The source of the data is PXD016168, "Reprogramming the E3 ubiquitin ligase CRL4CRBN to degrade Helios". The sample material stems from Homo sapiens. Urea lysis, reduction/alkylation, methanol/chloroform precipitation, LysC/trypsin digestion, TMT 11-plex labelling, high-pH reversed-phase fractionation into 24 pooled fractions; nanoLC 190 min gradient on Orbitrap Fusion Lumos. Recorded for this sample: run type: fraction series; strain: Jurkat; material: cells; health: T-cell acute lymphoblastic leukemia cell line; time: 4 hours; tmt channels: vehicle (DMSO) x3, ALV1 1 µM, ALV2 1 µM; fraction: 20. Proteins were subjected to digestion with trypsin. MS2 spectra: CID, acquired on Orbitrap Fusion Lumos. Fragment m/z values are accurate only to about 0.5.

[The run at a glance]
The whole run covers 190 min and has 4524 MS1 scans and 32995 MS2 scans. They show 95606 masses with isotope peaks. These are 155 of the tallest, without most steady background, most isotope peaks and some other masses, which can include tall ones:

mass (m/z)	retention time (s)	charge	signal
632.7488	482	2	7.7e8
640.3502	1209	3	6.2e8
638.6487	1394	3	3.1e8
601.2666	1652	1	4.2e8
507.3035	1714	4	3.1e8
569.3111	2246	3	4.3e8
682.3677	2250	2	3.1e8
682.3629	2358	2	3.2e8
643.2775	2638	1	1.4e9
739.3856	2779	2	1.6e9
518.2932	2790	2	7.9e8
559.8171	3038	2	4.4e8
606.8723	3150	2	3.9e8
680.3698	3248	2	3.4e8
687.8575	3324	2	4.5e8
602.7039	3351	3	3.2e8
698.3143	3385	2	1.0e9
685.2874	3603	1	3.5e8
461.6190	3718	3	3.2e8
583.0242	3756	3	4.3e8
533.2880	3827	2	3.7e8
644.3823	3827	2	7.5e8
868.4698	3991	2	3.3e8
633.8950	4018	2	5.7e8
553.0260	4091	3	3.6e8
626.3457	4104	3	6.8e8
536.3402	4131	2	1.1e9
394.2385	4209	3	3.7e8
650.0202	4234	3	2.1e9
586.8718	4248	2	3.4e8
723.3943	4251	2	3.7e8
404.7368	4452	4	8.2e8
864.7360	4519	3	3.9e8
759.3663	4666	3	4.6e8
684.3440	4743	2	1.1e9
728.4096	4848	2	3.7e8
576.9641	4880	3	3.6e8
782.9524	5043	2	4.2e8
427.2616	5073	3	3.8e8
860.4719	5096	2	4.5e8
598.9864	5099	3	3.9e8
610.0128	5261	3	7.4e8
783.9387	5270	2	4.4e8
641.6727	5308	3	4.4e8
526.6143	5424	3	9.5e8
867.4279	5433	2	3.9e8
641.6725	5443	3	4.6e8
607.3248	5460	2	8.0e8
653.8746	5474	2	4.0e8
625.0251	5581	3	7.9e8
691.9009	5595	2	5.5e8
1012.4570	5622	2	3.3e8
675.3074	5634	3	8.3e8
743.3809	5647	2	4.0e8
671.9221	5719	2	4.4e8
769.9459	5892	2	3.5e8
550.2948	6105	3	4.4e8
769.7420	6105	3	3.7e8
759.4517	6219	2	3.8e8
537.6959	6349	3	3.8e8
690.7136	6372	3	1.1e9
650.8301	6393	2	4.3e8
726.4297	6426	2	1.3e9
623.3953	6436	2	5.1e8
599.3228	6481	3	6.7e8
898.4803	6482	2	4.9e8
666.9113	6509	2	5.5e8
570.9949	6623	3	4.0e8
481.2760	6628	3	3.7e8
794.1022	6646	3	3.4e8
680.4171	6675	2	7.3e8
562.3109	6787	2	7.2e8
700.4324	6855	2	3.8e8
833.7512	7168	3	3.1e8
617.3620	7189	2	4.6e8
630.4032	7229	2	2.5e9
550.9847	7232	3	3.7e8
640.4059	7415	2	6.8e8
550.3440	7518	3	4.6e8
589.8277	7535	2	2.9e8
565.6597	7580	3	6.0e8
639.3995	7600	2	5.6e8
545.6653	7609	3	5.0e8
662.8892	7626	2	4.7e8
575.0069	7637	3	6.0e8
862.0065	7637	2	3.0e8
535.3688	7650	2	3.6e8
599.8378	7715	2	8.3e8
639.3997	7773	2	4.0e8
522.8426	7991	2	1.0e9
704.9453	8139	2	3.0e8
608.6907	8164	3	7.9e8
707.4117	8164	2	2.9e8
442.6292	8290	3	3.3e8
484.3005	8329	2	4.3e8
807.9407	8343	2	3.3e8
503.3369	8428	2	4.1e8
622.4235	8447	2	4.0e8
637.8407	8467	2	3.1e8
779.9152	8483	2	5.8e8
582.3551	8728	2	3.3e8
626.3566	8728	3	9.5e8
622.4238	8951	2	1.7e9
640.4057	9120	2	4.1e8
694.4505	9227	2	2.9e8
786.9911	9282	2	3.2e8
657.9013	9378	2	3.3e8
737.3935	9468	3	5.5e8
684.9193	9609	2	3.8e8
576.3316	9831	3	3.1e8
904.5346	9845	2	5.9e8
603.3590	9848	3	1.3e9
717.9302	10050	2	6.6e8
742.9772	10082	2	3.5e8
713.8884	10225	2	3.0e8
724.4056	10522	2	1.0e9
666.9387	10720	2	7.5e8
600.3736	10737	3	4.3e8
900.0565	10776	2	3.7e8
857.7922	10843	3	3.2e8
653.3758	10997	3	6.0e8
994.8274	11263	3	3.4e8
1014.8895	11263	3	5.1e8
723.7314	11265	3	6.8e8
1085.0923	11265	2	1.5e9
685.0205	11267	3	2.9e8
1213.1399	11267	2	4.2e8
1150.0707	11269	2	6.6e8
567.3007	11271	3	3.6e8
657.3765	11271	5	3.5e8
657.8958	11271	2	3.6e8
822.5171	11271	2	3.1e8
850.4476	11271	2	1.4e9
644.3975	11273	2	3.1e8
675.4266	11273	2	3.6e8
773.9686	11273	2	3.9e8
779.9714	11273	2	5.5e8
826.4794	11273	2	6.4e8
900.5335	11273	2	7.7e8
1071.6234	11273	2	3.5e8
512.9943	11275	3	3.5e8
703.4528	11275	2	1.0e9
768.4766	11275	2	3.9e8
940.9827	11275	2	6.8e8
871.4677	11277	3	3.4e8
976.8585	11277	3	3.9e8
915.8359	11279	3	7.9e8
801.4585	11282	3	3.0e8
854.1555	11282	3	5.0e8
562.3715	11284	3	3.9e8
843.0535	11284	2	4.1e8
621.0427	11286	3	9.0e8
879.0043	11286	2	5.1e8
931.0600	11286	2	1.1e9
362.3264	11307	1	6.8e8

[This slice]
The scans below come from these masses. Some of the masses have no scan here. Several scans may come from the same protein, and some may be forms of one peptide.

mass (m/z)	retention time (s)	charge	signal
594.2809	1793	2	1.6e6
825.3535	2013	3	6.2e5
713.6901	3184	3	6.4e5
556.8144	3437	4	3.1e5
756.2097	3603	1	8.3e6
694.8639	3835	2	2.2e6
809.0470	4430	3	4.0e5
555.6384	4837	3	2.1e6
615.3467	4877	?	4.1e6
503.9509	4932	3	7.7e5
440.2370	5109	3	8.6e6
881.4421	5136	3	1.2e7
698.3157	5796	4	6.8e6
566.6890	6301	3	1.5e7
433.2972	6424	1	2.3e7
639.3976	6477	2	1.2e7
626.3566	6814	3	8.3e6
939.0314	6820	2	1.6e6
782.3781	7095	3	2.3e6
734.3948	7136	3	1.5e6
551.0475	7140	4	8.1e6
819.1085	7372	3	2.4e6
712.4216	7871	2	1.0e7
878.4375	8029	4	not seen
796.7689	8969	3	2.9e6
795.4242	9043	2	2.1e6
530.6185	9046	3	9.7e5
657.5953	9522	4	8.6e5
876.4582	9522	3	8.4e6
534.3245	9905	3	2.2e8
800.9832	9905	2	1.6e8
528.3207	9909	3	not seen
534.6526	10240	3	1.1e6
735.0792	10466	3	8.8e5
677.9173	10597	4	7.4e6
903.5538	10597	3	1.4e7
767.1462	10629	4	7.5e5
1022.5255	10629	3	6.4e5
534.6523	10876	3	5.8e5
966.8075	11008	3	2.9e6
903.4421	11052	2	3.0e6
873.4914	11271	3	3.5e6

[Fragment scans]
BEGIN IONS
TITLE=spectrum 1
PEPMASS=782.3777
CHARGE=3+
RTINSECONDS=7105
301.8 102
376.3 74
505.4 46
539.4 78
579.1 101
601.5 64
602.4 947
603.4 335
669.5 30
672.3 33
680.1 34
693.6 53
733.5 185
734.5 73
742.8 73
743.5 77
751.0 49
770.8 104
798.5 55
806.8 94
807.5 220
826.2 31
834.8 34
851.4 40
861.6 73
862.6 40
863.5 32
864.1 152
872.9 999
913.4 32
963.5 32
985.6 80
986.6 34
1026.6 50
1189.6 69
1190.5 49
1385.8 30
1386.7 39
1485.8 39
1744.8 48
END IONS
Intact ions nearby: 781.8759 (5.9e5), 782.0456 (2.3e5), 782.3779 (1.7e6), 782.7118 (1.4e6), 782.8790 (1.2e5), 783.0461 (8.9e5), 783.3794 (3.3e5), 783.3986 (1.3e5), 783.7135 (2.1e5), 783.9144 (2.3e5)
Candidates, best first:
1. TEDSDDIHFEPVVQMPEK[+229.1629] - fairly confident, 90%
Peaks accounted for: y3²⁺ (301.8), y1 (376.3), y2 (505.4), y8²⁺ (579.1), y3 (602.4), y3 M+1 (603.4), b12²⁺ (693.6), y4 (733.5), y4 M+1 (734.5), b14²⁺ (806.8), y5 (861.6), y5 M+1 (862.6), b8 (913.4), b17²⁺ (985.6), b10 (1189.6), b10 M+1 (1190.5), b12 (1385.8)

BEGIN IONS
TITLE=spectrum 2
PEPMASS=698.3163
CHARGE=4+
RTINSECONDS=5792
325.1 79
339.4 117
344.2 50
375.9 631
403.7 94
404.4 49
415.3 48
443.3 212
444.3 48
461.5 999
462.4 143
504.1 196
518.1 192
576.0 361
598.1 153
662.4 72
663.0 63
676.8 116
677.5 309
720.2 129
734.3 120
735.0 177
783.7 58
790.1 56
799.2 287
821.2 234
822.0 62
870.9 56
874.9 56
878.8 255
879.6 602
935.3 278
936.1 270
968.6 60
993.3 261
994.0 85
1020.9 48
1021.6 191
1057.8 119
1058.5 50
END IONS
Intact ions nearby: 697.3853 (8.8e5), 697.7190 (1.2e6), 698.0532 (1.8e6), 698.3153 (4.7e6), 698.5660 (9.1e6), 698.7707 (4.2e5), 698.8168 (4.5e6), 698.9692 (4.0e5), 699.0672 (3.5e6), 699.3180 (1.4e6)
Candidates, best first:
1. [+229.1629]-C[+57.0215]DGDEDC[+57.0215]VDGSDEK[+229.1629]N[+0.9840]C[+57.0215]VK[+229.1629] - doubtful, 30%
2. anything else - leaning, 70%
Peaks accounted for: y1 (375.9), b4 or b10²⁺ (676.8), b11²⁺ (720.2), y12²⁺ (935.3), y13²⁺ (993.3), b14²⁺ (1020.9), y14²⁺ (1057.8)

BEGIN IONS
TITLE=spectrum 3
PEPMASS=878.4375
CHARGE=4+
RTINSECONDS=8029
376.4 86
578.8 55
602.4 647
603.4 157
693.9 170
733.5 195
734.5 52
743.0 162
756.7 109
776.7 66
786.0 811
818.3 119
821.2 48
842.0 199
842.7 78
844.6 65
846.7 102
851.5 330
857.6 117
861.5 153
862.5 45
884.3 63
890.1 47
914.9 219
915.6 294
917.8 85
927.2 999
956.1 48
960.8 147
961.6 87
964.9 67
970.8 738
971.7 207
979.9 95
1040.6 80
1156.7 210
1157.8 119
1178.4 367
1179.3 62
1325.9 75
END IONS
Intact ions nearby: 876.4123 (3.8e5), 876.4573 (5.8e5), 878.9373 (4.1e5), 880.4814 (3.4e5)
Against scan 1, the neutral mass is about 1165.61 Da heavier. The peaks in common include scan 1's y1, y3, y4, y5 and y8²⁺.
Candidates, best first:
1. [+229.1629]-DDDAYK[+229.1629]TEDSDDIHFEPVVQMPEK[+229.1629] - confident, 99%
Peaks accounted for: y1 (376.4), y8²⁺ (578.8), y3 (602.4), y3 M+1 (603.4), b14³⁺ (693.9), y4 (733.5), y4 M+1 (734.5), b15³⁺ or y17-H2O³⁺ (743.0), b9²⁺ (756.7), b17³⁺ (818.3), y12²⁺ (842.0), y5-NH3 (844.6), b18³⁺ (851.5), b11²⁺ (857.6), y5 (861.5), y5 M+1 (862.5), b19³⁺ (884.3), b12²⁺ (914.9), b20³⁺ (927.2), y20³⁺ (956.1), y6 (960.8), y6 M+1 (961.6), b21³⁺ (970.8), y21³⁺ (979.9), y8 (1156.7), y8 M+1 (1157.8), b16²⁺ (1178.4), b19²⁺ (1325.9)

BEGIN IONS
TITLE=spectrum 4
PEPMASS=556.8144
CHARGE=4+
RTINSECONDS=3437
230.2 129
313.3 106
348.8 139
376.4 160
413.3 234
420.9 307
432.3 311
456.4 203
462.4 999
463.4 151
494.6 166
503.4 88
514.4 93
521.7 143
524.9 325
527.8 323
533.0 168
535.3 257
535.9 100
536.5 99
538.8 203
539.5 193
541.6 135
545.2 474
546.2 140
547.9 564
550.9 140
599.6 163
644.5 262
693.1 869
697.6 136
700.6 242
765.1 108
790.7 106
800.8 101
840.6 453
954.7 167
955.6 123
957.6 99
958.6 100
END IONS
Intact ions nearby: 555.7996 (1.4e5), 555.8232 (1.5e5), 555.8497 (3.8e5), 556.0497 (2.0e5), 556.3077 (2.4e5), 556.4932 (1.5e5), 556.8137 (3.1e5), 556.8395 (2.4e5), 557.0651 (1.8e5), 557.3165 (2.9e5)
Candidates, best first:
1. [+229.1629]-HEEAESDK[+229.1629]PVVIGSIR - confident, 99%
Peaks accounted for: b3²⁺ (313.3), b4²⁺ (348.8), b5²⁺ (413.3), y8²⁺ (420.9), y4 (432.3), b8³⁺ (462.4), b7²⁺ (514.4), b10³⁺ (527.8), y5 (545.2), y5 M+1 (546.2), y9²⁺ (599.6), y6 (644.5), b8²⁺ (693.1), y11²⁺ (700.6), y12²⁺ (765.1), y13²⁺ (800.8), y8 or b11²⁺ (840.6)

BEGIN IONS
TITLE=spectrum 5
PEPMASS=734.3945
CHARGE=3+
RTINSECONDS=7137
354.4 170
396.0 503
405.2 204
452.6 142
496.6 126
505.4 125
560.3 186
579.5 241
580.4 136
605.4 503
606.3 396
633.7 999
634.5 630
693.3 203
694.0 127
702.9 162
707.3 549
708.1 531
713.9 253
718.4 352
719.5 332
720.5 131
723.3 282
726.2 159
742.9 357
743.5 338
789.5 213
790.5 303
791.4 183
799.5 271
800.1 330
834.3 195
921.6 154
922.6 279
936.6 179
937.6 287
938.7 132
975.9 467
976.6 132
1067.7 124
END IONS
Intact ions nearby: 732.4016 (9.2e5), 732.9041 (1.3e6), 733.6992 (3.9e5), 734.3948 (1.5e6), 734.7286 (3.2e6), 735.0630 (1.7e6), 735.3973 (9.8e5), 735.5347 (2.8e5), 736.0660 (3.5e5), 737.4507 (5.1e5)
Candidates, best first:
1. [+229.1629]-HVIQTLSQEFALSQHPH - confident, 99%
Peaks accounted for: b4²⁺ (354.4), b3 or y15³⁺ (579.5), y5 (605.4), b9²⁺ (633.7), y6 (718.4), b11²⁺ (742.9), y7 (789.5), b6 (921.6), y8 (936.6)

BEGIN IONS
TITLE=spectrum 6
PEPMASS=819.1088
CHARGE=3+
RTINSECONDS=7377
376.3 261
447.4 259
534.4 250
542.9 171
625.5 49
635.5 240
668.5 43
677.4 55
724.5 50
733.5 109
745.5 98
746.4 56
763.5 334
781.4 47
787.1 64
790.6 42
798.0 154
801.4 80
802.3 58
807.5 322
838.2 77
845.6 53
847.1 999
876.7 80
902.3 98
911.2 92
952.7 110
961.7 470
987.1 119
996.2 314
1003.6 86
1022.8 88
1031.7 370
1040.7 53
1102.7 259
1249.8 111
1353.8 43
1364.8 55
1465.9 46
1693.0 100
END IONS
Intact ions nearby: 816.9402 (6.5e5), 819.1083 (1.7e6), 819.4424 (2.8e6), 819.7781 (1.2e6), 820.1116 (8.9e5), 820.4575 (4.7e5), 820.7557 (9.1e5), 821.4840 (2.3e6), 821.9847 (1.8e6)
Candidates, best first:
1. [+229.1629]-TGTLQDGTVFDTNIQTSAK[+229.1629] - confident, 99%
Peaks accounted for: y1 (376.3), y2 (447.4), y3 (534.4), b9-H2O²⁺ (542.9), b10²⁺ (625.5), y4 (635.5), y10-H2O²⁺ (668.5), y10²⁺ (677.4), b12-H2O²⁺ (724.5), b12²⁺ (733.5), y5-H2O (745.5), y5-H2O M+1 (746.4), y5 (763.5), b13-H2O²⁺ (781.4), b13²⁺ (790.6), b14-H2O²⁺ (838.2), b6 (845.6), b14²⁺ (847.1), y6 (876.7), b15-H2O²⁺ (902.3), b15²⁺ (911.2), b16-H2O²⁺ (952.7), b16²⁺ (961.7), b17-H2O²⁺ (996.2), b8 (1003.6), b18-H2O²⁺ (1031.7), b18²⁺ (1040.7), b9 (1102.7), b10 (1249.8), y10 (1353.8), b11 (1364.8), b12 (1465.9), b14 (1693.0)

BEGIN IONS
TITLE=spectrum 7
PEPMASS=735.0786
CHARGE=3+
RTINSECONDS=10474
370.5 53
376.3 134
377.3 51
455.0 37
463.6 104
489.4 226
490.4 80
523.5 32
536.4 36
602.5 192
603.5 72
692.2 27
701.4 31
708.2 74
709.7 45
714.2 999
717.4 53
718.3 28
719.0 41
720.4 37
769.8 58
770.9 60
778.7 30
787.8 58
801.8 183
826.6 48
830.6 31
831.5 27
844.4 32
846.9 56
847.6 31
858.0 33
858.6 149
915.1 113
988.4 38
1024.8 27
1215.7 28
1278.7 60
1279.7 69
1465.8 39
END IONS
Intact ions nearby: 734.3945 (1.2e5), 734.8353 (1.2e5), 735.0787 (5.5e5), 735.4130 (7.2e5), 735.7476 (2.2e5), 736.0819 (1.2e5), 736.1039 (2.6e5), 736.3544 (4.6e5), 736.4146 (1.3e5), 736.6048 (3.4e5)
Candidates, best first:
1. [+229.1629]-LTESGLSM[+15.9949]VDWHLIK[+229.1629] - confident, 99%
Peaks accounted for: y4²⁺ (370.5), y1 (376.3), y5²⁺ (463.6), y2 (489.4), y2 M+1 (490.4), y3 (602.5), y3 M+1 (603.5), b5 (717.4), b5 M+1 (718.3), b12²⁺ (801.8), b6 (830.6), b13²⁺ (858.0), b10 (1278.7)

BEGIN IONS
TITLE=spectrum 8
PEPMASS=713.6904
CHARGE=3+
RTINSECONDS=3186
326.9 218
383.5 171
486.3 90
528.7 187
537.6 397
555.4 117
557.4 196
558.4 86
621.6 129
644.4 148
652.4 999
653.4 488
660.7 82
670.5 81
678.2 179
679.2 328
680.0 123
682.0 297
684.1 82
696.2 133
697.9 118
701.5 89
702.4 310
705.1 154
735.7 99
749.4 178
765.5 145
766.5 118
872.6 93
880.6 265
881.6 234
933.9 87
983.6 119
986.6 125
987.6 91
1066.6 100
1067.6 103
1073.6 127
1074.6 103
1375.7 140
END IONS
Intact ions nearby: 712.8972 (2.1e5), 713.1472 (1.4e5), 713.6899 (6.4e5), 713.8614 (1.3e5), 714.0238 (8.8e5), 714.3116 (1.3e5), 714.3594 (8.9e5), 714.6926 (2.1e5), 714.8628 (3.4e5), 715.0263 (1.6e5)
Candidates, best first:
1. [+229.1629]-AGGAASGGGGNSWDLPGSHVR - confident, 99%
Peaks accounted for: y6²⁺ (326.9), y7²⁺ (383.5), b4 (486.3), y16³⁺ or b12-H2O²⁺ (528.7), b12²⁺ (537.6), y5 (555.4), b5 (557.4), b5 M+1 (558.4), b13-H2O²⁺ (621.6), b6 (644.4), y6 (652.4), y6 M+1 (653.4), b14-H2O²⁺ (679.2), b7 (701.5), y7 (765.5), b10 (872.6), y8 (880.6), b19²⁺ (933.9), b11 (986.6), b11 M+1 (987.6), y9 (1066.6), b12 (1073.6), b12 M+1 (1074.6)

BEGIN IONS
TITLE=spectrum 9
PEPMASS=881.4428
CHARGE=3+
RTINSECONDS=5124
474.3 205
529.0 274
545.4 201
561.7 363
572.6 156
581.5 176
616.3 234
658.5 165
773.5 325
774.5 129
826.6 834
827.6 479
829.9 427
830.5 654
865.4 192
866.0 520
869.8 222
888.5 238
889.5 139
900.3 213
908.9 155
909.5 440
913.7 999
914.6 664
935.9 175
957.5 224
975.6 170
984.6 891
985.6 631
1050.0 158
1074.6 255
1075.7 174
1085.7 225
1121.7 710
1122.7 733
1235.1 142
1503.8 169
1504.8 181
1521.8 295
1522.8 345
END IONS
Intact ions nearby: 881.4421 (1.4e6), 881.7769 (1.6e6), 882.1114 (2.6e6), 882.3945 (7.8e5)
Candidates, best first:
1. [+229.1629]-EDALDDSVSSSSVHASPLASSPVR - confident, 99%
Peaks accounted for: b2 (474.3), y5 or b3 (545.4), y11²⁺ (561.7), b9²⁺ (581.5), b4 (658.5), b5 (773.5), b5 M+1 (774.5), y8 (826.6), y8 M+1 (827.6), b14²⁺ (829.9), b15²⁺ (865.4), b6 (888.5), b6 M+1 (889.5), b16²⁺ (908.9), y9 (913.7), y9 M+1 (914.6), y19²⁺ (935.9), b17²⁺ or b7-H2O (957.5), b7 (975.6), y10 (984.6), y10 M+1 (985.6), b8 (1074.6), b8 M+1 (1075.7), y11 (1121.7), b13-H2O (1503.8), b13-H2O M+1 (1504.8), b13 (1521.8), b13 M+1 (1522.8)

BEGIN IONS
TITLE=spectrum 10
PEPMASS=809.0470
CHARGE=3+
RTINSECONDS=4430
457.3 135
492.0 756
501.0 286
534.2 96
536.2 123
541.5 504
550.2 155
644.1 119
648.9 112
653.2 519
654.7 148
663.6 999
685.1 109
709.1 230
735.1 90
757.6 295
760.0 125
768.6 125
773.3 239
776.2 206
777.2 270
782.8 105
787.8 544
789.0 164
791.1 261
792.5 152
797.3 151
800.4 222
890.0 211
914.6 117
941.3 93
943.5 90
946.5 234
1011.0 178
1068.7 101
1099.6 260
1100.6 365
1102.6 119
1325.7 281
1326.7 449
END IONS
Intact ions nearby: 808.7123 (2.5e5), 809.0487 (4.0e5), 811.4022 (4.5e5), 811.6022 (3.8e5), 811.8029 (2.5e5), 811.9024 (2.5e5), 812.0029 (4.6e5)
Candidates, best first:
1. [+229.1629]-HNSESESVPSSM[+15.9949]FILEDDR picked at isotope +1 - tentative, 40%
2. anything else - tentative, 60%
Peaks accounted for: b6²⁺ (457.3), b7²⁺ (501.0), y4 (534.2), b8²⁺ or b3-H2O (550.2), y11²⁺ (663.6), b8 (1099.6), y11 (1325.7)

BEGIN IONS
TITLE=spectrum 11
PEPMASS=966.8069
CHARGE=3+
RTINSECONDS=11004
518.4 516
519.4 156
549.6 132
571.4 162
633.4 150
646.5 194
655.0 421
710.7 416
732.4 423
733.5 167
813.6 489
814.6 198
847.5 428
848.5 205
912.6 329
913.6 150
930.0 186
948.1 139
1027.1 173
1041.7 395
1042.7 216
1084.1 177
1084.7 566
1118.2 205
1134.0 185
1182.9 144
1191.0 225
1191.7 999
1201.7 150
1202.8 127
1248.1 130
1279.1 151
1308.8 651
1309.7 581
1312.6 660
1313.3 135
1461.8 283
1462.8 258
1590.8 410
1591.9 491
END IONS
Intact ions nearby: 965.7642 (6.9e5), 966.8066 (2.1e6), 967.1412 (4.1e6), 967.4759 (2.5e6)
Candidates, best first:
1. [+229.1629]-LVELEVEC[+57.0215]MEEPNHLDVDLETR - confident, 99%
Peaks accounted for: y4 (518.4), y4 M+1 (519.4), y9²⁺ (549.6), b3 (571.4), y5 (633.4), y11²⁺ (655.0), y6 (732.4), y6 M+1 (733.5), b5 (813.6), b5 M+1 (814.6), y7 (847.5), y7 M+1 (848.5), b6 (912.6), b6 M+1 (913.6), b7 (1041.7), b7 M+1 (1042.7), b16²⁺ (1084.1), b17²⁺ (1134.0), b18²⁺ (1191.0), b8 (1201.7), b8 M+1 (1202.8), b19²⁺ (1248.1), y11 (1308.8), y11 M+1 (1309.7), b20²⁺ (1312.6), b10 (1461.8), b10 M+1 (1462.8), b11 (1590.8), b11 M+1 (1591.9)

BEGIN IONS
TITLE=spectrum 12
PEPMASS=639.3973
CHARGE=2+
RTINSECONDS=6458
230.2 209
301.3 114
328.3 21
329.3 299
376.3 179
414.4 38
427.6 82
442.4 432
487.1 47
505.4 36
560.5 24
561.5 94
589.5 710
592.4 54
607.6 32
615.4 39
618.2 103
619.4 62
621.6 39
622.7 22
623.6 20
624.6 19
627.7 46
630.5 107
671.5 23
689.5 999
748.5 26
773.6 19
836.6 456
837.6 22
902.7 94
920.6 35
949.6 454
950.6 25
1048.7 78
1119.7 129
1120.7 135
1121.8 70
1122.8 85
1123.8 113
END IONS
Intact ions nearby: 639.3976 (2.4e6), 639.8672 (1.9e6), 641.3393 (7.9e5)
Candidates, best first:
1. [+229.1629]-VLFPSEK[+229.1629] - confident, 99%
Peaks accounted for: a1 (301.3), b1 (329.3), y1 (376.3), a2 (414.4), b2 (442.4), y2 (505.4), a3 (561.5), b3 (589.5), y3 (592.4), prec-H2O²⁺ (630.5), y4-H2O (671.5), y4 (689.5), b5 (773.6), y5 (836.6), y5 M+1 (837.6), b6 (902.7), y6 (949.6), y6 M+1 (950.6)

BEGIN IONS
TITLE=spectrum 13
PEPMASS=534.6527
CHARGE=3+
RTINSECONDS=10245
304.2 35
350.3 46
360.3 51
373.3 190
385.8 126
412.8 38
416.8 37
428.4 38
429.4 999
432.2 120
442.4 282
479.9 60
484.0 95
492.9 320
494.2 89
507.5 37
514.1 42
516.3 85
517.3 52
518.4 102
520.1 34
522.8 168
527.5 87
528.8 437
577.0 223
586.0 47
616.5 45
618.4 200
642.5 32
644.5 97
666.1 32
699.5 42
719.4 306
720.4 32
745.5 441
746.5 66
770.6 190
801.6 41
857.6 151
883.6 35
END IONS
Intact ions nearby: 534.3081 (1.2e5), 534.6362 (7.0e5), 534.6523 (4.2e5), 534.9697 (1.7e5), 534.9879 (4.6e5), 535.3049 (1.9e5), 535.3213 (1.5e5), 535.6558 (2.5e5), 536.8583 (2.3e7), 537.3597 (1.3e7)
Candidates, best first:
1. [+229.1629]-LSVLGAITSVQQ[+0.9840]R - leaning, 80%
2. [+229.1629]-LSVLGAITSVQ[+0.9840]QR - doubtful, 20%
Same sequence; the site is what is uncertain.
Peaks accounted for, assuming the first: y2 (304.2), y6²⁺ (360.3), b6²⁺ (385.8), y7²⁺ (416.8), y3 (432.2), b7²⁺ (442.4), b8-H2O²⁺ (484.0), b8²⁺ (492.9), b9-H2O²⁺ (527.5), prec-H2O³⁺ (528.8), b10-H2O²⁺ (577.0), b10²⁺ (586.0), y5 (618.4), b4 (642.5), b5 (699.5), y6 (719.4), y6 M+1 (720.4), b6 (770.6), b7 (883.6)

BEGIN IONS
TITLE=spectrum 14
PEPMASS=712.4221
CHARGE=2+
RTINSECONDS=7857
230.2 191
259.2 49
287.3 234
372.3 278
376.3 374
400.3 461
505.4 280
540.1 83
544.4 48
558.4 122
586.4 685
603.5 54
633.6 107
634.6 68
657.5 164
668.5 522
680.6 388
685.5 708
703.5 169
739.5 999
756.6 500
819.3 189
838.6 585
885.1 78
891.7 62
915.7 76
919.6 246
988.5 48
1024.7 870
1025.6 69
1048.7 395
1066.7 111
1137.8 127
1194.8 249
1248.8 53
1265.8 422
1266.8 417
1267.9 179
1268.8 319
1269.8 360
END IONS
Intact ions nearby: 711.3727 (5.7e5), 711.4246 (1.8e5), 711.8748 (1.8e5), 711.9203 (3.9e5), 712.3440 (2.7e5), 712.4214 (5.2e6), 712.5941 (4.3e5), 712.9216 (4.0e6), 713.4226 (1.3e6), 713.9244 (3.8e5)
Candidates, best first:
1. [+229.1629]-GIWVAYEK[+229.1629] - confident, 99%
Peaks accounted for: a1 (259.2), b1 (287.3), a2 (372.3), y1 (376.3), b2 (400.3), y2 (505.4), a3 (558.4), b3 (586.4), a4 (657.5), y3 (668.5), b4 (685.5), prec-H2O²⁺ (703.5), y4 (739.5), b5 (756.6), y5 (838.6), a6 (891.7), b6 (919.6), y6 (1024.7), y6 M+1 (1025.6), b7 (1048.7), y7 (1137.8)

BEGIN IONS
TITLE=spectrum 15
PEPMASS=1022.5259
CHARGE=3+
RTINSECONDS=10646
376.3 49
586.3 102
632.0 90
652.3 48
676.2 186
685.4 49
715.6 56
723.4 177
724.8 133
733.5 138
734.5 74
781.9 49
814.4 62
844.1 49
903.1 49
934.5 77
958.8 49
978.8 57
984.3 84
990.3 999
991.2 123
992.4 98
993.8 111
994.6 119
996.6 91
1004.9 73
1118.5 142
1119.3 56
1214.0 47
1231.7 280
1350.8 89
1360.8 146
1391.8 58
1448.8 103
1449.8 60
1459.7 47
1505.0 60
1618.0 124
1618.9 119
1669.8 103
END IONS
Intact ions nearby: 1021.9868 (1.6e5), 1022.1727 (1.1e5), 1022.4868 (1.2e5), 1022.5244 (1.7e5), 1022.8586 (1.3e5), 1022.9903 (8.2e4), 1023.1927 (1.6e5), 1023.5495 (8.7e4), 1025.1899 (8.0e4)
Candidates, best first:
1. [+229.1629]-MQYAPNTQVEILPQGHES[+79.9663]PIFK[+229.1629] - fairly confident, 85%
2. anything else - doubtful, 15%
Peaks accounted for: y1 (376.3), b9²⁺ (632.0), b3 (652.3), y10-H3PO4²⁺ or y9²⁺ (676.2), y4-H2O (715.6), b4 (723.4), y10²⁺ (724.8), y4 (733.5), y4 M+1 (734.5), b6 (934.5), prec-H3PO4³⁺ (990.3), b18-H3PO4²⁺ (1118.5), y10-H3PO4 (1350.8), b10 (1391.8), y10 (1448.8), y10 M+1 (1449.8), b11 (1505.0), b12 (1618.0), b12 M+1 (1618.9)

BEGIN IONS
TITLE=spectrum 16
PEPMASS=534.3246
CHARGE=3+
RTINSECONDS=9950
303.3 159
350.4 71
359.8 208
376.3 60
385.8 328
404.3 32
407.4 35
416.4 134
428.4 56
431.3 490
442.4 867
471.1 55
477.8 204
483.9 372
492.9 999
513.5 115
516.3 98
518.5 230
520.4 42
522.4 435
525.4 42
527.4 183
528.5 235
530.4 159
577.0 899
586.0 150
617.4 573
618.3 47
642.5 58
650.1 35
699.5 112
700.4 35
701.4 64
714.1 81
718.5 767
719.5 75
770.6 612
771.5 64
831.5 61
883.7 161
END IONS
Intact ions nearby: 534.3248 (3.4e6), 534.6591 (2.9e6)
Candidates, best first:
1. [+229.1629]-LSVLGAITSVQQR - confident, 99%
Peaks accounted for: y2 (303.3), y6²⁺ (359.8), b6²⁺ (385.8), y7-H2O²⁺ (407.4), y7²⁺ (416.4), y3 (431.3), b7²⁺ (442.4), b8-H2O²⁺ (483.9), b8²⁺ (492.9), y4-NH3 (513.5), b9-H2O²⁺ (527.4), y4 (530.4), b10-H2O²⁺ (577.0), b10²⁺ (586.0), y5 (617.4), y5 M+1 (618.3), b4 (642.5), b11²⁺ (650.1), b5 (699.5), b5 M+1 (700.4), y6-NH3 (701.4), b12²⁺ (714.1), y6 (718.5), y6 M+1 (719.5), b6 (770.6), b6 M+1 (771.5), y7 (831.5), b7 (883.7)

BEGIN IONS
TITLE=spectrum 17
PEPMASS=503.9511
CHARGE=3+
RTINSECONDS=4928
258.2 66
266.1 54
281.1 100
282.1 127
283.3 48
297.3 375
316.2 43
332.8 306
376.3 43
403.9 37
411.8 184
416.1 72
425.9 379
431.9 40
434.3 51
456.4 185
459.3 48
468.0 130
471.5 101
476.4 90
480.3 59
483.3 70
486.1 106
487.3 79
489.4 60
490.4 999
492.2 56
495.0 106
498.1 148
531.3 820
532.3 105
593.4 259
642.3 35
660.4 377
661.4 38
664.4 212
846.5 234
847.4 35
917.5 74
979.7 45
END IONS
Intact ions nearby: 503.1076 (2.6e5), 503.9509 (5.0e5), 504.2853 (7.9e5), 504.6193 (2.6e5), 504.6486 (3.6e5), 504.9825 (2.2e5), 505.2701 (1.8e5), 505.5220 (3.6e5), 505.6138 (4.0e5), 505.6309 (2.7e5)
Candidates, best first:
1. [+229.1629]-LLHAWEPTGTR - confident, 99%
Peaks accounted for: y2-H2O (258.2), y5²⁺ (266.1), b3²⁺ (297.3), y3-NH3 (316.2), b4²⁺ (332.8), b5²⁺ (425.9), y4 (434.3), b2 (456.4), y8²⁺ (459.3), b6²⁺ (490.4), prec-H2O³⁺ (498.1), y5 (531.3), y5 M+1 (532.3), b3 (593.4), y6-H2O (642.3), y6 (660.4), y6 M+1 (661.4), b4 (664.4), y7 (846.5), y7 M+1 (847.4), y8 (917.5), b6 (979.7)

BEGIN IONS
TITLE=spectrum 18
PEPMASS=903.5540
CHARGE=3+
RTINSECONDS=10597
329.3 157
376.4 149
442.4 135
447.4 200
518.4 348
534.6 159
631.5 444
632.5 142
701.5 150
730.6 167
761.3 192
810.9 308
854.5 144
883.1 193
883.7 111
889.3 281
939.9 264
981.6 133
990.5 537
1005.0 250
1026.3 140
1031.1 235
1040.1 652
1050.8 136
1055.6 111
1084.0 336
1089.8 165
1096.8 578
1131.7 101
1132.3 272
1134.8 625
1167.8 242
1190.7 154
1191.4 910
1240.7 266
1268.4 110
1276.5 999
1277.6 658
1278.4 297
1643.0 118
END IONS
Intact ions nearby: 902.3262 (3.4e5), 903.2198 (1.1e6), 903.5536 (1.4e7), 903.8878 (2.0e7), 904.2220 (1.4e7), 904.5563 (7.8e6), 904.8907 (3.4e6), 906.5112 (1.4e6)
Candidates, best first:
1. [+229.1629]-VLTGTPLRPGVSIVSGNTVLAAK[+229.1629] - confident, 99%
Peaks accounted for: b1 (329.3), y1 (376.4), b2 (442.4), y2 (447.4), y3 (518.4), b8²⁺ (534.6), y4 (631.5), y4 M+1 (632.5), b5 (701.5), y5 (730.6), b13²⁺ (761.3), b14²⁺ (810.9), b15²⁺ (854.5), a7 (883.7), b17²⁺ (939.9), b18²⁺ (990.5), y18²⁺ (1005.0), b8-NH3 (1050.8), y19²⁺ (1055.6), y20²⁺ (1084.0), y9 (1089.8), b21²⁺ (1131.7), y22²⁺ (1190.7)

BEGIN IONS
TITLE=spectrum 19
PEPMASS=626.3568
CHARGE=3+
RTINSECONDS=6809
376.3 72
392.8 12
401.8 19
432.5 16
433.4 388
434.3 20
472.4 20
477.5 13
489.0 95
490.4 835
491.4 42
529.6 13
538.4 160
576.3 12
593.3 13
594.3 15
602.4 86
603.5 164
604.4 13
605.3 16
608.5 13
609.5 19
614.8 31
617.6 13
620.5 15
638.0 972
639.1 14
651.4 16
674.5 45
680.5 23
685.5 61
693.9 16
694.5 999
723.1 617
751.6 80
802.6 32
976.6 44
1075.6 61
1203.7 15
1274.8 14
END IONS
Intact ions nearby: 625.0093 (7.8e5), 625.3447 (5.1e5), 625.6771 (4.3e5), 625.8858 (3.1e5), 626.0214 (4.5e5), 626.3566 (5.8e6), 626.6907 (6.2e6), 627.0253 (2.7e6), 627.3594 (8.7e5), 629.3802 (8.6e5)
Candidates, best first:
1. [+229.1629]-VFENQEVQAIGGK[+229.1629] - confident, 99%
Peaks accounted for: y1 (376.3), y2 (433.4), y2 M+1 (434.3), y3-H2O (472.4), b6²⁺ (489.0), y3 (490.4), y3 M+1 (491.4), b7²⁺ (538.4), b8²⁺ (602.4), y4 (603.5), y4 M+1 (604.4), b9²⁺ (638.0), y5 (674.5), b10-H2O²⁺ (685.5), b10²⁺ (694.5), b11²⁺ (723.1), b12²⁺ (751.6), y6 (802.6), b6 (976.6), b7 (1075.6), b8 (1203.7), b9 (1274.8)

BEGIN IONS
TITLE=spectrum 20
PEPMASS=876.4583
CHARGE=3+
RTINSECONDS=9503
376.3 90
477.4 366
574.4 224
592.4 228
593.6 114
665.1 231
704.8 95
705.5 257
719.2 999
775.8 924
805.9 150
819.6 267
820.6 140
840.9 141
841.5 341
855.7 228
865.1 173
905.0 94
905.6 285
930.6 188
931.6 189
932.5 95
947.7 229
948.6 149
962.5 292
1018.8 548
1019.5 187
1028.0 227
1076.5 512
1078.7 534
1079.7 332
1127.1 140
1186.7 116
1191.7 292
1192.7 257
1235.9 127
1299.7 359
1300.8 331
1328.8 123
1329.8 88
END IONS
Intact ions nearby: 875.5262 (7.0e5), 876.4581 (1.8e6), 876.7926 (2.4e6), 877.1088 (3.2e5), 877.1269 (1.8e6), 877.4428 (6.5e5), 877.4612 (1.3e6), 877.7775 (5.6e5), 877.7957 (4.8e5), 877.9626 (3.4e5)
Candidates, best first:
1. [+229.1629]-ESQPEMSPALHLMQNLDTK[+229.1629] - confident, 99%
Peaks accounted for: y1 (376.3), y2 (477.4), b3 (574.4), y3 (592.4), y3 M+1 (593.6), y9²⁺ (665.1), y4 (705.5), b11²⁺ (719.2), b12²⁺ (775.8), y12²⁺ (805.9), y5 (819.6), y5 M+1 (820.6), b13²⁺ (840.9), b14²⁺ (905.0), y6-NH3 (930.6), b6 (931.6), b6 M+1 (932.5), y6 (947.7), y6 M+1 (948.6), b16²⁺ (1018.8), y16²⁺ (1028.0), b17²⁺ (1076.5), y7 (1078.7), y7 M+1 (1079.7), b9 (1186.7), y8 (1191.7), y8 M+1 (1192.7), b10 (1299.7), b10 M+1 (1300.8), y9 (1328.8), y9 M+1 (1329.8)

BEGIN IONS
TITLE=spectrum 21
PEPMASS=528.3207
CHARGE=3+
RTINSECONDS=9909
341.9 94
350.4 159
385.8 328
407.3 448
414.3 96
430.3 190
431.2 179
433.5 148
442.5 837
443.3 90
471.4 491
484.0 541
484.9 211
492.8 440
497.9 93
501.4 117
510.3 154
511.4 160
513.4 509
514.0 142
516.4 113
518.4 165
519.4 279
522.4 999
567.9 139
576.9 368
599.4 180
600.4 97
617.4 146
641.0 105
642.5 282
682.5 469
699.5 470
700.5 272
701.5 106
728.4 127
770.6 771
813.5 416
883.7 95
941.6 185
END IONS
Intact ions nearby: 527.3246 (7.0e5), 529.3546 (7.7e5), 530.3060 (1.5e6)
Against scan 16, the neutral mass is about 18.01 Da lighter. Shared peaks include that scan's b4, b5, b6, b6²⁺, b7, b7²⁺, y3 and y5. Moved by the same mass, divided by the ion's charge: scan 16's b8²⁺ to 484.0, b10²⁺ to 576.9, b11²⁺ to 641.0, y7 to 813.5, y7²⁺ to 407.3.
Candidates, best first:
1. [+229.1629]-LSVLGAIT[-18.0106]SVQQR - leaning, 75%
2. [+229.1629]-LSVLGAITS[-18.0106]VQQR - doubtful, 10%
Same sequence; the site is what is uncertain.
Peaks accounted for, assuming the first: b6²⁺ (385.8), y7²⁺ (407.3), y3-NH3 (414.3), b2 (430.3), y3 (431.2), b7-H2O²⁺ (433.5), b7²⁺ (442.5), y9²⁺ (471.4), b8²⁺ (484.0), a3 (501.4), b3-H2O (511.4), b9-H2O²⁺ (518.4), prec-H2O³⁺ (522.4), b10-H2O²⁺ (567.9), b10²⁺ (576.9), y5-H2O (599.4), y5 (617.4), b11²⁺ (641.0), b4 (642.5), b5 (699.5), b6 (770.6), y7 (813.5), b7 (883.7), y9 (941.6)

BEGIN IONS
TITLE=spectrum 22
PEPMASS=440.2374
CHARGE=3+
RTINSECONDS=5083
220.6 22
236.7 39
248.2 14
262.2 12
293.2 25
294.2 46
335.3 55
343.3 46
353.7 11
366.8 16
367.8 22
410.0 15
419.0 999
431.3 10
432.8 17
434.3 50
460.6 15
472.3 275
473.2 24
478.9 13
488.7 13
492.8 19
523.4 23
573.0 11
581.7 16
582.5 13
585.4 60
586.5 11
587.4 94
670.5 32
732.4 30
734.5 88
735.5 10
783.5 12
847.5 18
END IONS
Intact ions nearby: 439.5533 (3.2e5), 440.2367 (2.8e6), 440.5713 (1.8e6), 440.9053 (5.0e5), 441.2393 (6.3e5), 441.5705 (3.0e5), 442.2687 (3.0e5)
Candidates, best first:
1. [+229.1629]-LPM[+15.9949]FLHC[+57.0215]R - confident, 99%
Peaks accounted for: y3²⁺ (236.7), y4²⁺ (293.2), y2 (335.3), b1 (343.3), b4²⁺ (367.8), prec-H2O³⁺ (434.3), y3 (472.3), y3 M+1 (473.2), y4 (585.4), y4 M+1 (586.5), b3 (587.4), y5 (732.4), b4 (734.5), b4 M+1 (735.5), b5 (847.5)

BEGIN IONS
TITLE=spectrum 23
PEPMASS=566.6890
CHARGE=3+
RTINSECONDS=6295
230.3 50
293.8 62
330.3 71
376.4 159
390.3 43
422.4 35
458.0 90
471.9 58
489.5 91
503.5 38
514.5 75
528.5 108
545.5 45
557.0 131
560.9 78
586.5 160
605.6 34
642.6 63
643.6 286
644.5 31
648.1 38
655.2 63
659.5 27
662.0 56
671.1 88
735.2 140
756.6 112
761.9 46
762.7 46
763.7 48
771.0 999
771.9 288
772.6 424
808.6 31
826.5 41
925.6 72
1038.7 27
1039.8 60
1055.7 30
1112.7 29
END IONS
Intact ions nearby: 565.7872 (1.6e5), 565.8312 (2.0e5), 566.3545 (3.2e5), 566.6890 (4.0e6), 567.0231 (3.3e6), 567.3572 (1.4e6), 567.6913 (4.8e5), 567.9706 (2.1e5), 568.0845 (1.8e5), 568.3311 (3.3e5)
Candidates, best first:
1. [+229.1629]-C[+57.0215]IRPSVLGPLK[+229.1629] - confident, 99%
Peaks accounted for: y3²⁺ (293.8), b3²⁺ (330.3), y1 (376.4), b1 (390.3), b5²⁺ (422.4), y2 (489.5), b2 (503.5), b7²⁺ (528.5), b8²⁺ (557.0), y3 (586.5), b9²⁺ (605.6), y4 (643.6), y4 M+1 (644.5), y10²⁺ (655.2), b3 (659.5), b10²⁺ (662.0), y5 or b4 (756.6), b5-NH3 (826.5), b7-NH3 (1038.7), y8 (1039.8), b7 (1055.7), b8 (1112.7)

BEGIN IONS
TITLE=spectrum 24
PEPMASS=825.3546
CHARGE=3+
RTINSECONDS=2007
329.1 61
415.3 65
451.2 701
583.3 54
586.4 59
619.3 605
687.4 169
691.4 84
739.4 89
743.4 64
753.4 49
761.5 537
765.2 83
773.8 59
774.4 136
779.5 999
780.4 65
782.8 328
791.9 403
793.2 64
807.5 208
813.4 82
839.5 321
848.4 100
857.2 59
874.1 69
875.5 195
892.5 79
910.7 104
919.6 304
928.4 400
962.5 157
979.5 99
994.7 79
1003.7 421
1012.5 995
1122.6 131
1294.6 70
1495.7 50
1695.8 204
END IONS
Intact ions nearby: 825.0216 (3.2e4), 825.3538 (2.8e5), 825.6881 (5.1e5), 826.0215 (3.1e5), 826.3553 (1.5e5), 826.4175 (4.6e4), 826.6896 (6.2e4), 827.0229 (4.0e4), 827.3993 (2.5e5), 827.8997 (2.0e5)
Candidates, best first:
1. [+229.1629]-GGAGNTSTSC[+57.0215]GDSNSIC[+57.0215]PAPSTM[+15.9949] - confident, 99%
Peaks accounted for: b3 (415.3), y4 (451.2), b5 (586.4), y6 (619.3), b6 (687.4), b13²⁺ (691.4), b14-H2O²⁺ (739.4), b7 (774.4), y7 (779.5), y7 M+1 (780.4), b15-H2O²⁺ (782.8), b15²⁺ (791.9), b16-H2O²⁺ (839.5), b16²⁺ (848.4), b8 (875.5), y8 (892.5), b17-H2O²⁺ (919.6), b17²⁺ (928.4), b9 (962.5), y9 (979.5), b19-H2O²⁺ (1003.7), b19²⁺ (1012.5), b10 (1122.6), b12 (1294.6), b14 (1495.7), b16 (1695.8)

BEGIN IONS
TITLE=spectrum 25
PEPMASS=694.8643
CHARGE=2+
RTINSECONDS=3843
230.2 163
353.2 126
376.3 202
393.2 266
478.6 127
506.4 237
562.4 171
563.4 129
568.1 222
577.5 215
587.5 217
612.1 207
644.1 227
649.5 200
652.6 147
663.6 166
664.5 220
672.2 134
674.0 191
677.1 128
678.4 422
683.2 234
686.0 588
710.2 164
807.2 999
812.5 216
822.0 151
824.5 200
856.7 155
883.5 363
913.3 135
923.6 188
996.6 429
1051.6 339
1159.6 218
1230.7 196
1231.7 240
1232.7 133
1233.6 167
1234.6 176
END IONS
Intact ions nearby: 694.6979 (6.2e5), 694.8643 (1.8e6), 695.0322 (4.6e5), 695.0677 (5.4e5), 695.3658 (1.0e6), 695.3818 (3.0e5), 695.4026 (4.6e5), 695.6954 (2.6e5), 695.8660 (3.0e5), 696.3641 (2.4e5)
Candidates, best first:
1. [+229.1629]-YLASC[+57.0215]VQYR - confident, 99%
Peaks accounted for: b1 (393.2), b2 (506.4), b3 (577.5), b4 (664.5), prec-H2O²⁺ (686.0), y6 (812.5), b5 (824.5), y7 (883.5), b6 (923.6), y8 (996.6), b7 (1051.6)

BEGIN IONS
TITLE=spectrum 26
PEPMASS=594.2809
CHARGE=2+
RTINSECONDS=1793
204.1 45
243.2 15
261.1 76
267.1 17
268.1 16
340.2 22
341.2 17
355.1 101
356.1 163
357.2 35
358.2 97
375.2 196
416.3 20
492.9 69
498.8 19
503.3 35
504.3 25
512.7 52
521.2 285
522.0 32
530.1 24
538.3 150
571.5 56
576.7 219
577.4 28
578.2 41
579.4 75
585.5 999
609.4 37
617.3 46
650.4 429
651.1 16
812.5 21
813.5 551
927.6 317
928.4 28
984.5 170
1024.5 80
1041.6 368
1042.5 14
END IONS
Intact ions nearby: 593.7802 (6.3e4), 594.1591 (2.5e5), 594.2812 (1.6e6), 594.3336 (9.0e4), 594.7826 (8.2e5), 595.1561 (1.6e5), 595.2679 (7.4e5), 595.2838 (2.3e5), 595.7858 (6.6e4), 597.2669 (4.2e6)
Candidates, best first:
1. [+229.1629]-ADYAYNGGQ - confident, 99%
Peaks accounted for: y2 (204.1), y3-H2O (243.2), y3 (261.1), y4-NH3 (358.2), y4 (375.2), b2 (416.3), y5-NH3 (521.2), y5 (538.3), b3 (579.4), prec-H2O²⁺ (585.5), y6 (609.4), b4 (650.4), b5 (813.5), b6 (927.6), b6 M+1 (928.4), b7 (984.5), b8-NH3 (1024.5), b8 (1041.6), b8 M+1 (1042.5)

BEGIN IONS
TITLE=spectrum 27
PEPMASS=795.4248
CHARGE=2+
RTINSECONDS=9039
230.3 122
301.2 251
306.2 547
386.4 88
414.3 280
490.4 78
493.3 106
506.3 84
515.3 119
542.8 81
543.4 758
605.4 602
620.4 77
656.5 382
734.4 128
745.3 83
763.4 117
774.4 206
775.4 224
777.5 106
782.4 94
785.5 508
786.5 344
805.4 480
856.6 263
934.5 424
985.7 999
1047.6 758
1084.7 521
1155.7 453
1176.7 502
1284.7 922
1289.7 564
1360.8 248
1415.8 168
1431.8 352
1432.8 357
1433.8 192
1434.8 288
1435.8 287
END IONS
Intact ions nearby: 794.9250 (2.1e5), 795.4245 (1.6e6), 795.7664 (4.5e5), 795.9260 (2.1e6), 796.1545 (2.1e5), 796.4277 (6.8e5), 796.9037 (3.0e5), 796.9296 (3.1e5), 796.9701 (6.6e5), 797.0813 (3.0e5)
Candidates, best first:
1. [+229.1629]-ALELEAEVAEMR - confident, 99%
Peaks accounted for: b1 (301.2), y2 (306.2), a2 (386.4), b2 (414.3), y4 (506.3), a3 or y9-H2O²⁺ (515.3), b3 (543.4), y5 (605.4), b4 (656.5), y6 (734.4), b5 (785.5), y7 (805.4), b6 (856.6), y8 (934.5), b7 (985.7), y9 (1047.6), b8 (1084.7), b9 (1155.7), y10 (1176.7), b10 (1284.7), y11 (1289.7), b11 (1415.8)

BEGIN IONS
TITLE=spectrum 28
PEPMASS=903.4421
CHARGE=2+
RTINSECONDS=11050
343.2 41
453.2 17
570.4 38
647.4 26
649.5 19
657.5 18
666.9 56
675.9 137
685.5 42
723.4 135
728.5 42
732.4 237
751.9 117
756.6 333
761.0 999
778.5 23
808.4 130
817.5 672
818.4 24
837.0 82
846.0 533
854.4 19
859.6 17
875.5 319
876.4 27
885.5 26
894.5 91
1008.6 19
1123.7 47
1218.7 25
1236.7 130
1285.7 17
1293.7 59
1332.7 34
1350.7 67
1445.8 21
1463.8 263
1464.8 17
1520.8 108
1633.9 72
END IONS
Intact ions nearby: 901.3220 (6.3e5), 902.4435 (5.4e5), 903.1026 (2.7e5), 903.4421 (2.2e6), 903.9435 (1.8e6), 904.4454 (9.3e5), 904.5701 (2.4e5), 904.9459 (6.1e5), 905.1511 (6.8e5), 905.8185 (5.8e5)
Candidates, best first:
1. [+229.1629]-SGFGAEDDDLGGLGLGP - confident, 99%
Peaks accounted for: y4 (343.2), y7 (570.4), b5 (649.5), b6 (778.5), b7-H2O (875.5), b7-H2O M+1 (876.4), prec-H2O²⁺ (894.5), b8 (1008.6), b9 (1123.7), b10-H2O (1218.7), b10 (1236.7), y14 (1285.7), b11 (1293.7), b12-H2O (1332.7), b12 (1350.7), b13-H2O (1445.8), b13 (1463.8), b13 M+1 (1464.8), b14 (1520.8), b15 (1633.9)

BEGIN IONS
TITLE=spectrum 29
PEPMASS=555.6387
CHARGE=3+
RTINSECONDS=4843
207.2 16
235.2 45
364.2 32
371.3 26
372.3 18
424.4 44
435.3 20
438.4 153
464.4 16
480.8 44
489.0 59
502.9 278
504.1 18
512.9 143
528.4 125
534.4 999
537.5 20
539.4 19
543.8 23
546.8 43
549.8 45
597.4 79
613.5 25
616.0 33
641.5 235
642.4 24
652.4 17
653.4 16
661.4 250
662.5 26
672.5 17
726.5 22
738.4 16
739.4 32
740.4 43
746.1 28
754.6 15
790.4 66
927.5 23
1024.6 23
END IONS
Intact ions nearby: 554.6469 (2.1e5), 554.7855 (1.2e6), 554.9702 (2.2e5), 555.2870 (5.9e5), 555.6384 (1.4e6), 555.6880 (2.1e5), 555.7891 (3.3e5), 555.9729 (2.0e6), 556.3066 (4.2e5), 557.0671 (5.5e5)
Candidates, best first:
1. [+229.1629]-GLQIPHEPELM[+15.9949]R - confident, 99%
Peaks accounted for: b6²⁺ (438.4), b7²⁺ (502.9), y8²⁺ (512.9), b3 (528.4), prec-H2O³⁺ (549.8), a4 (613.5), b9²⁺ (616.0), b4 (641.5), b4 M+1 (642.4), y5 (661.4), y5 M+1 (662.5), b11²⁺ (746.1), y6 (790.4), y7 (927.5), y8 (1024.6)

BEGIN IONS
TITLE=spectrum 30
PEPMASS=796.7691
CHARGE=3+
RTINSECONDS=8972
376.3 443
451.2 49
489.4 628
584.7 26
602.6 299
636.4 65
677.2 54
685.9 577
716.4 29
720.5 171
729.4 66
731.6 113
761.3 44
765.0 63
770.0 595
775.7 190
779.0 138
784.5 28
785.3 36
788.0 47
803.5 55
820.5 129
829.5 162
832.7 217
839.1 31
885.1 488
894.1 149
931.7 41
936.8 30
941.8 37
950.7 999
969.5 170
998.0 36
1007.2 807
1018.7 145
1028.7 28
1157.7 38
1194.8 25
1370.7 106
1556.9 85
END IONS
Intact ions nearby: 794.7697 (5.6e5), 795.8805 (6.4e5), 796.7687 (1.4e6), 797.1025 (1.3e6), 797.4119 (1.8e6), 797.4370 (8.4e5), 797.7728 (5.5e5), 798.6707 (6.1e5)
Candidates, best first:
1. [+229.1629]-ELEDSPQENVSVTEIIK[+229.1629] - confident, 99%
Peaks accounted for: y1 (376.3), y2 (489.4), y3-H2O (584.7), y3 (602.6), b9²⁺ (636.4), b10²⁺ (685.9), b4 (716.4), b11-H2O²⁺ (720.5), b11²⁺ (729.4), y4 (731.6), b12-H2O²⁺ (770.0), b12²⁺ (779.0), y12-H2O²⁺ (784.5), b5 (803.5), b13-H2O²⁺ (820.5), b13²⁺ (829.5), y5 (832.7), b14-H2O²⁺ (885.1), b14²⁺ (894.1), y6 (931.7), b15-H2O²⁺ (941.8), b15²⁺ (950.7), b16²⁺ (1007.2), y7 (1018.7), b7 (1028.7), b8 (1157.7), b10 (1370.7), b12 (1556.9)

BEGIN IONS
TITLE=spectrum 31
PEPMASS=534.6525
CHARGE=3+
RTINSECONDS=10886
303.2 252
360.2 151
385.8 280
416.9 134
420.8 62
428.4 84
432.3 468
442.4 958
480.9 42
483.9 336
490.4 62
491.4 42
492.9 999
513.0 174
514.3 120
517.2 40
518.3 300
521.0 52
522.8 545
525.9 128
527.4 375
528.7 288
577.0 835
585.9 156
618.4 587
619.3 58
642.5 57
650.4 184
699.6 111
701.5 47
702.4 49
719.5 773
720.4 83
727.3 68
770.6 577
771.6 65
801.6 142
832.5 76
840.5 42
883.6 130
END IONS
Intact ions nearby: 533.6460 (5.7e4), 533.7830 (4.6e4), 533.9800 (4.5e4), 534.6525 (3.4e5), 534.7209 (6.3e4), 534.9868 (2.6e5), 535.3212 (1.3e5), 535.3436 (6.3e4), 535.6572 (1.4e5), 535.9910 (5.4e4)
Against scan 16, the neutral mass is about 0.98 Da heavier. Shared peaks include scan 16's b6²⁺, b7, b7²⁺, b8²⁺, b10²⁺, b11²⁺, y2 and y6²⁺.
Candidates, best first:
1. [+229.1629]-LSVLGAITSVQ[+0.9840]QR - confident, 98%
Peaks accounted for: y2 (303.2), y6²⁺ (360.2), b6²⁺ (385.8), y7²⁺ (416.9), y3 (432.3), b7²⁺ (442.4), y9²⁺ (480.9), b8-H2O²⁺ (483.9), b8²⁺ (492.9), y4-NH3 (514.3), b9-H2O²⁺ (527.4), b10-H2O²⁺ (577.0), b10²⁺ (585.9), y5 (618.4), y5 M+1 (619.3), b4 (642.5), b11²⁺ (650.4), b5 (699.6), y6-NH3 (702.4), y6 (719.5), y6 M+1 (720.4), b6 (770.6), b6 M+1 (771.6), y7 (832.5), b7 (883.6)

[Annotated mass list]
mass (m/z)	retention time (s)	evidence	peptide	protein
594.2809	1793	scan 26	[+229.1629]-ADYAYNGGQ	UNC119B
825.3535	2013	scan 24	[+229.1629]-GGAGNTSTSC[+57.0215]GDSNSIC[+57.0215]PAPSTM[+15.9949]	RPIA
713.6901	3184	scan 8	[+229.1629]-AGGAASGGGGNSWDLPGSHVR	RPIA
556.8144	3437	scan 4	[+229.1629]-HEEAESDK[+229.1629]PVVIGSIR	CRYBG1
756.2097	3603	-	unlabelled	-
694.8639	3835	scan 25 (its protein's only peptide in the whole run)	[+229.1629]-YLASC[+57.0215]VQYR	WRAP73 (rests on one peptide)
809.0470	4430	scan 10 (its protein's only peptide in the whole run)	[+229.1629]-HNSESESVPSSM[+15.9949]FILEDDR picked at isotope +1 (only a guess)	RICTOR, if the peptide is right (rests on one peptide)
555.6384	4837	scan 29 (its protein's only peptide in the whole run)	[+229.1629]-GLQIPHEPELM[+15.9949]R	TNIP2 (rests on one peptide)
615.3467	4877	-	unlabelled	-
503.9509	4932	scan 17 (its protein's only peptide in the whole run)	[+229.1629]-LLHAWEPTGTR	TEDC2 (rests on one peptide)
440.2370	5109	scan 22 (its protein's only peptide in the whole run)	[+229.1629]-LPM[+15.9949]FLHC[+57.0215]R	TATDN1 (rests on one peptide)
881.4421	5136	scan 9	[+229.1629]-EDALDDSVSSSSVHASPLASSPVR	RANBP2 (or a close relative)
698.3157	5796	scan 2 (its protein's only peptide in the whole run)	[+229.1629]-C[+57.0215]DGDEDC[+57.0215]VDGSDEK[+229.1629]N[+0.9840]C[+57.0215]VK[+229.1629] (only a guess)	VLDLR, if the peptide is right (rests on one peptide)
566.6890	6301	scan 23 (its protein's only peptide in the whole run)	[+229.1629]-C[+57.0215]IRPSVLGPLK[+229.1629]	PABIR1 (or a close relative) (rests on one peptide)
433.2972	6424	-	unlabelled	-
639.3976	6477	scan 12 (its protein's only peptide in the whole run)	[+229.1629]-VLFPSEK[+229.1629]	USP42 (rests on one peptide)
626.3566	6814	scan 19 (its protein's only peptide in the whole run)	[+229.1629]-VFENQEVQAIGGK[+229.1629]	RAD17 (rests on one peptide)
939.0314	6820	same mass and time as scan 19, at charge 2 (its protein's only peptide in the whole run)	[+229.1629]-VFENQEVQAIGGK[+229.1629]	RAD17 (rests on one peptide)
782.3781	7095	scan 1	TEDSDDIHFEPVVQMPEK[+229.1629]	RANBP2 (or a close relative)
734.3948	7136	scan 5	[+229.1629]-HVIQTLSQEFALSQHPH	VAC14
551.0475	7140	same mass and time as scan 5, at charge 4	[+229.1629]-HVIQTLSQEFALSQHPH	VAC14
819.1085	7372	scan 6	[+229.1629]-TGTLQDGTVFDTNIQTSAK[+229.1629]	FKBP3
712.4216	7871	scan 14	[+229.1629]-GIWVAYEK[+229.1629]	CRYBG1
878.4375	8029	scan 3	[+229.1629]-DDDAYK[+229.1629]TEDSDDIHFEPVVQMPEK[+229.1629]	RANBP2 (or a close relative)
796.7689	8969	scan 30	[+229.1629]-ELEDSPQENVSVTEIIK[+229.1629]	DNAJC21
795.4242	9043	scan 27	[+229.1629]-ALELEAEVAEMR	CDR2
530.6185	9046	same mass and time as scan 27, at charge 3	[+229.1629]-ALELEAEVAEMR	CDR2
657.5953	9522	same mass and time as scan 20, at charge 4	[+229.1629]-ESQPEMSPALHLMQNLDTK[+229.1629]	CRYBG1
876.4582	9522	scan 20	[+229.1629]-ESQPEMSPALHLMQNLDTK[+229.1629]	CRYBG1
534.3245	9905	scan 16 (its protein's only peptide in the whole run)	[+229.1629]-LSVLGAITSVQQR	ETF1 (rests on one peptide)
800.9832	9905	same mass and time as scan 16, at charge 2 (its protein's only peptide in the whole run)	[+229.1629]-LSVLGAITSVQQR	ETF1 (rests on one peptide)
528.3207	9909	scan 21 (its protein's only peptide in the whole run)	[+229.1629]-LSVLGAIT[-18.0106]SVQQR (site uncertain)	ETF1 (rests on one peptide)
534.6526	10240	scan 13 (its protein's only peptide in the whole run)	[+229.1629]-LSVLGAITSVQQ[+0.9840]R (site uncertain)	ETF1 (rests on one peptide)
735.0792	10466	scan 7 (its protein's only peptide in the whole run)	[+229.1629]-LTESGLSM[+15.9949]VDWHLIK[+229.1629]	COX15 (rests on one peptide)
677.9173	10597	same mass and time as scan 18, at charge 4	[+229.1629]-VLTGTPLRPGVSIVSGNTVLAAK[+229.1629]	CHD8
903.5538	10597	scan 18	[+229.1629]-VLTGTPLRPGVSIVSGNTVLAAK[+229.1629]	CHD8
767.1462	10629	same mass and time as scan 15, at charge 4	[+229.1629]-MQYAPNTQVEILPQGHES[+79.9663]PIFK[+229.1629]	CAPG
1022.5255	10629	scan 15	[+229.1629]-MQYAPNTQVEILPQGHES[+79.9663]PIFK[+229.1629]	CAPG
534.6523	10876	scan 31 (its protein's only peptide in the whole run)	[+229.1629]-LSVLGAITSVQ[+0.9840]QR	ETF1 (rests on one peptide)
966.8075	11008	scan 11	[+229.1629]-LVELEVEC[+57.0215]MEEPNHLDVDLETR	CHD8
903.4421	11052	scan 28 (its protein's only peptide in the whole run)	[+229.1629]-SGFGAEDDDLGGLGLGP	POLD2 (rests on one peptide)
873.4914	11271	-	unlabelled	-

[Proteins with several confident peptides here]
- Scans 1, 3 and 9: 3 peptides of E3 SUMO-protein ligase RanBP2 (RANBP2, P49792). These scans cover residues 1999-2022 and 2231-2254 of its 3224 residues. Each could also come from a close relative.
- Scans 4, 14 and 20: 3 peptides of Beta/gamma crystallin domain-containing protein 1 (CRYBG1, Q9Y4K1). These scans cover residues 1166-1184, 1507-1522 and 1679-1686 of its 2131 residues.
- Scans 8 and 24: 2 peptides of Ribose-5-phosphate isomerase (RPIA, P49247). These scans cover residues 22-42 and 53-75 of its 311 residues.
- Scans 11 and 18: 2 peptides of Chromodomain-helicase-DNA-binding protein 8 (CHD8, Q9HCK8). These scans cover residues 205-227 and 2293-2314 of its 2581 residues.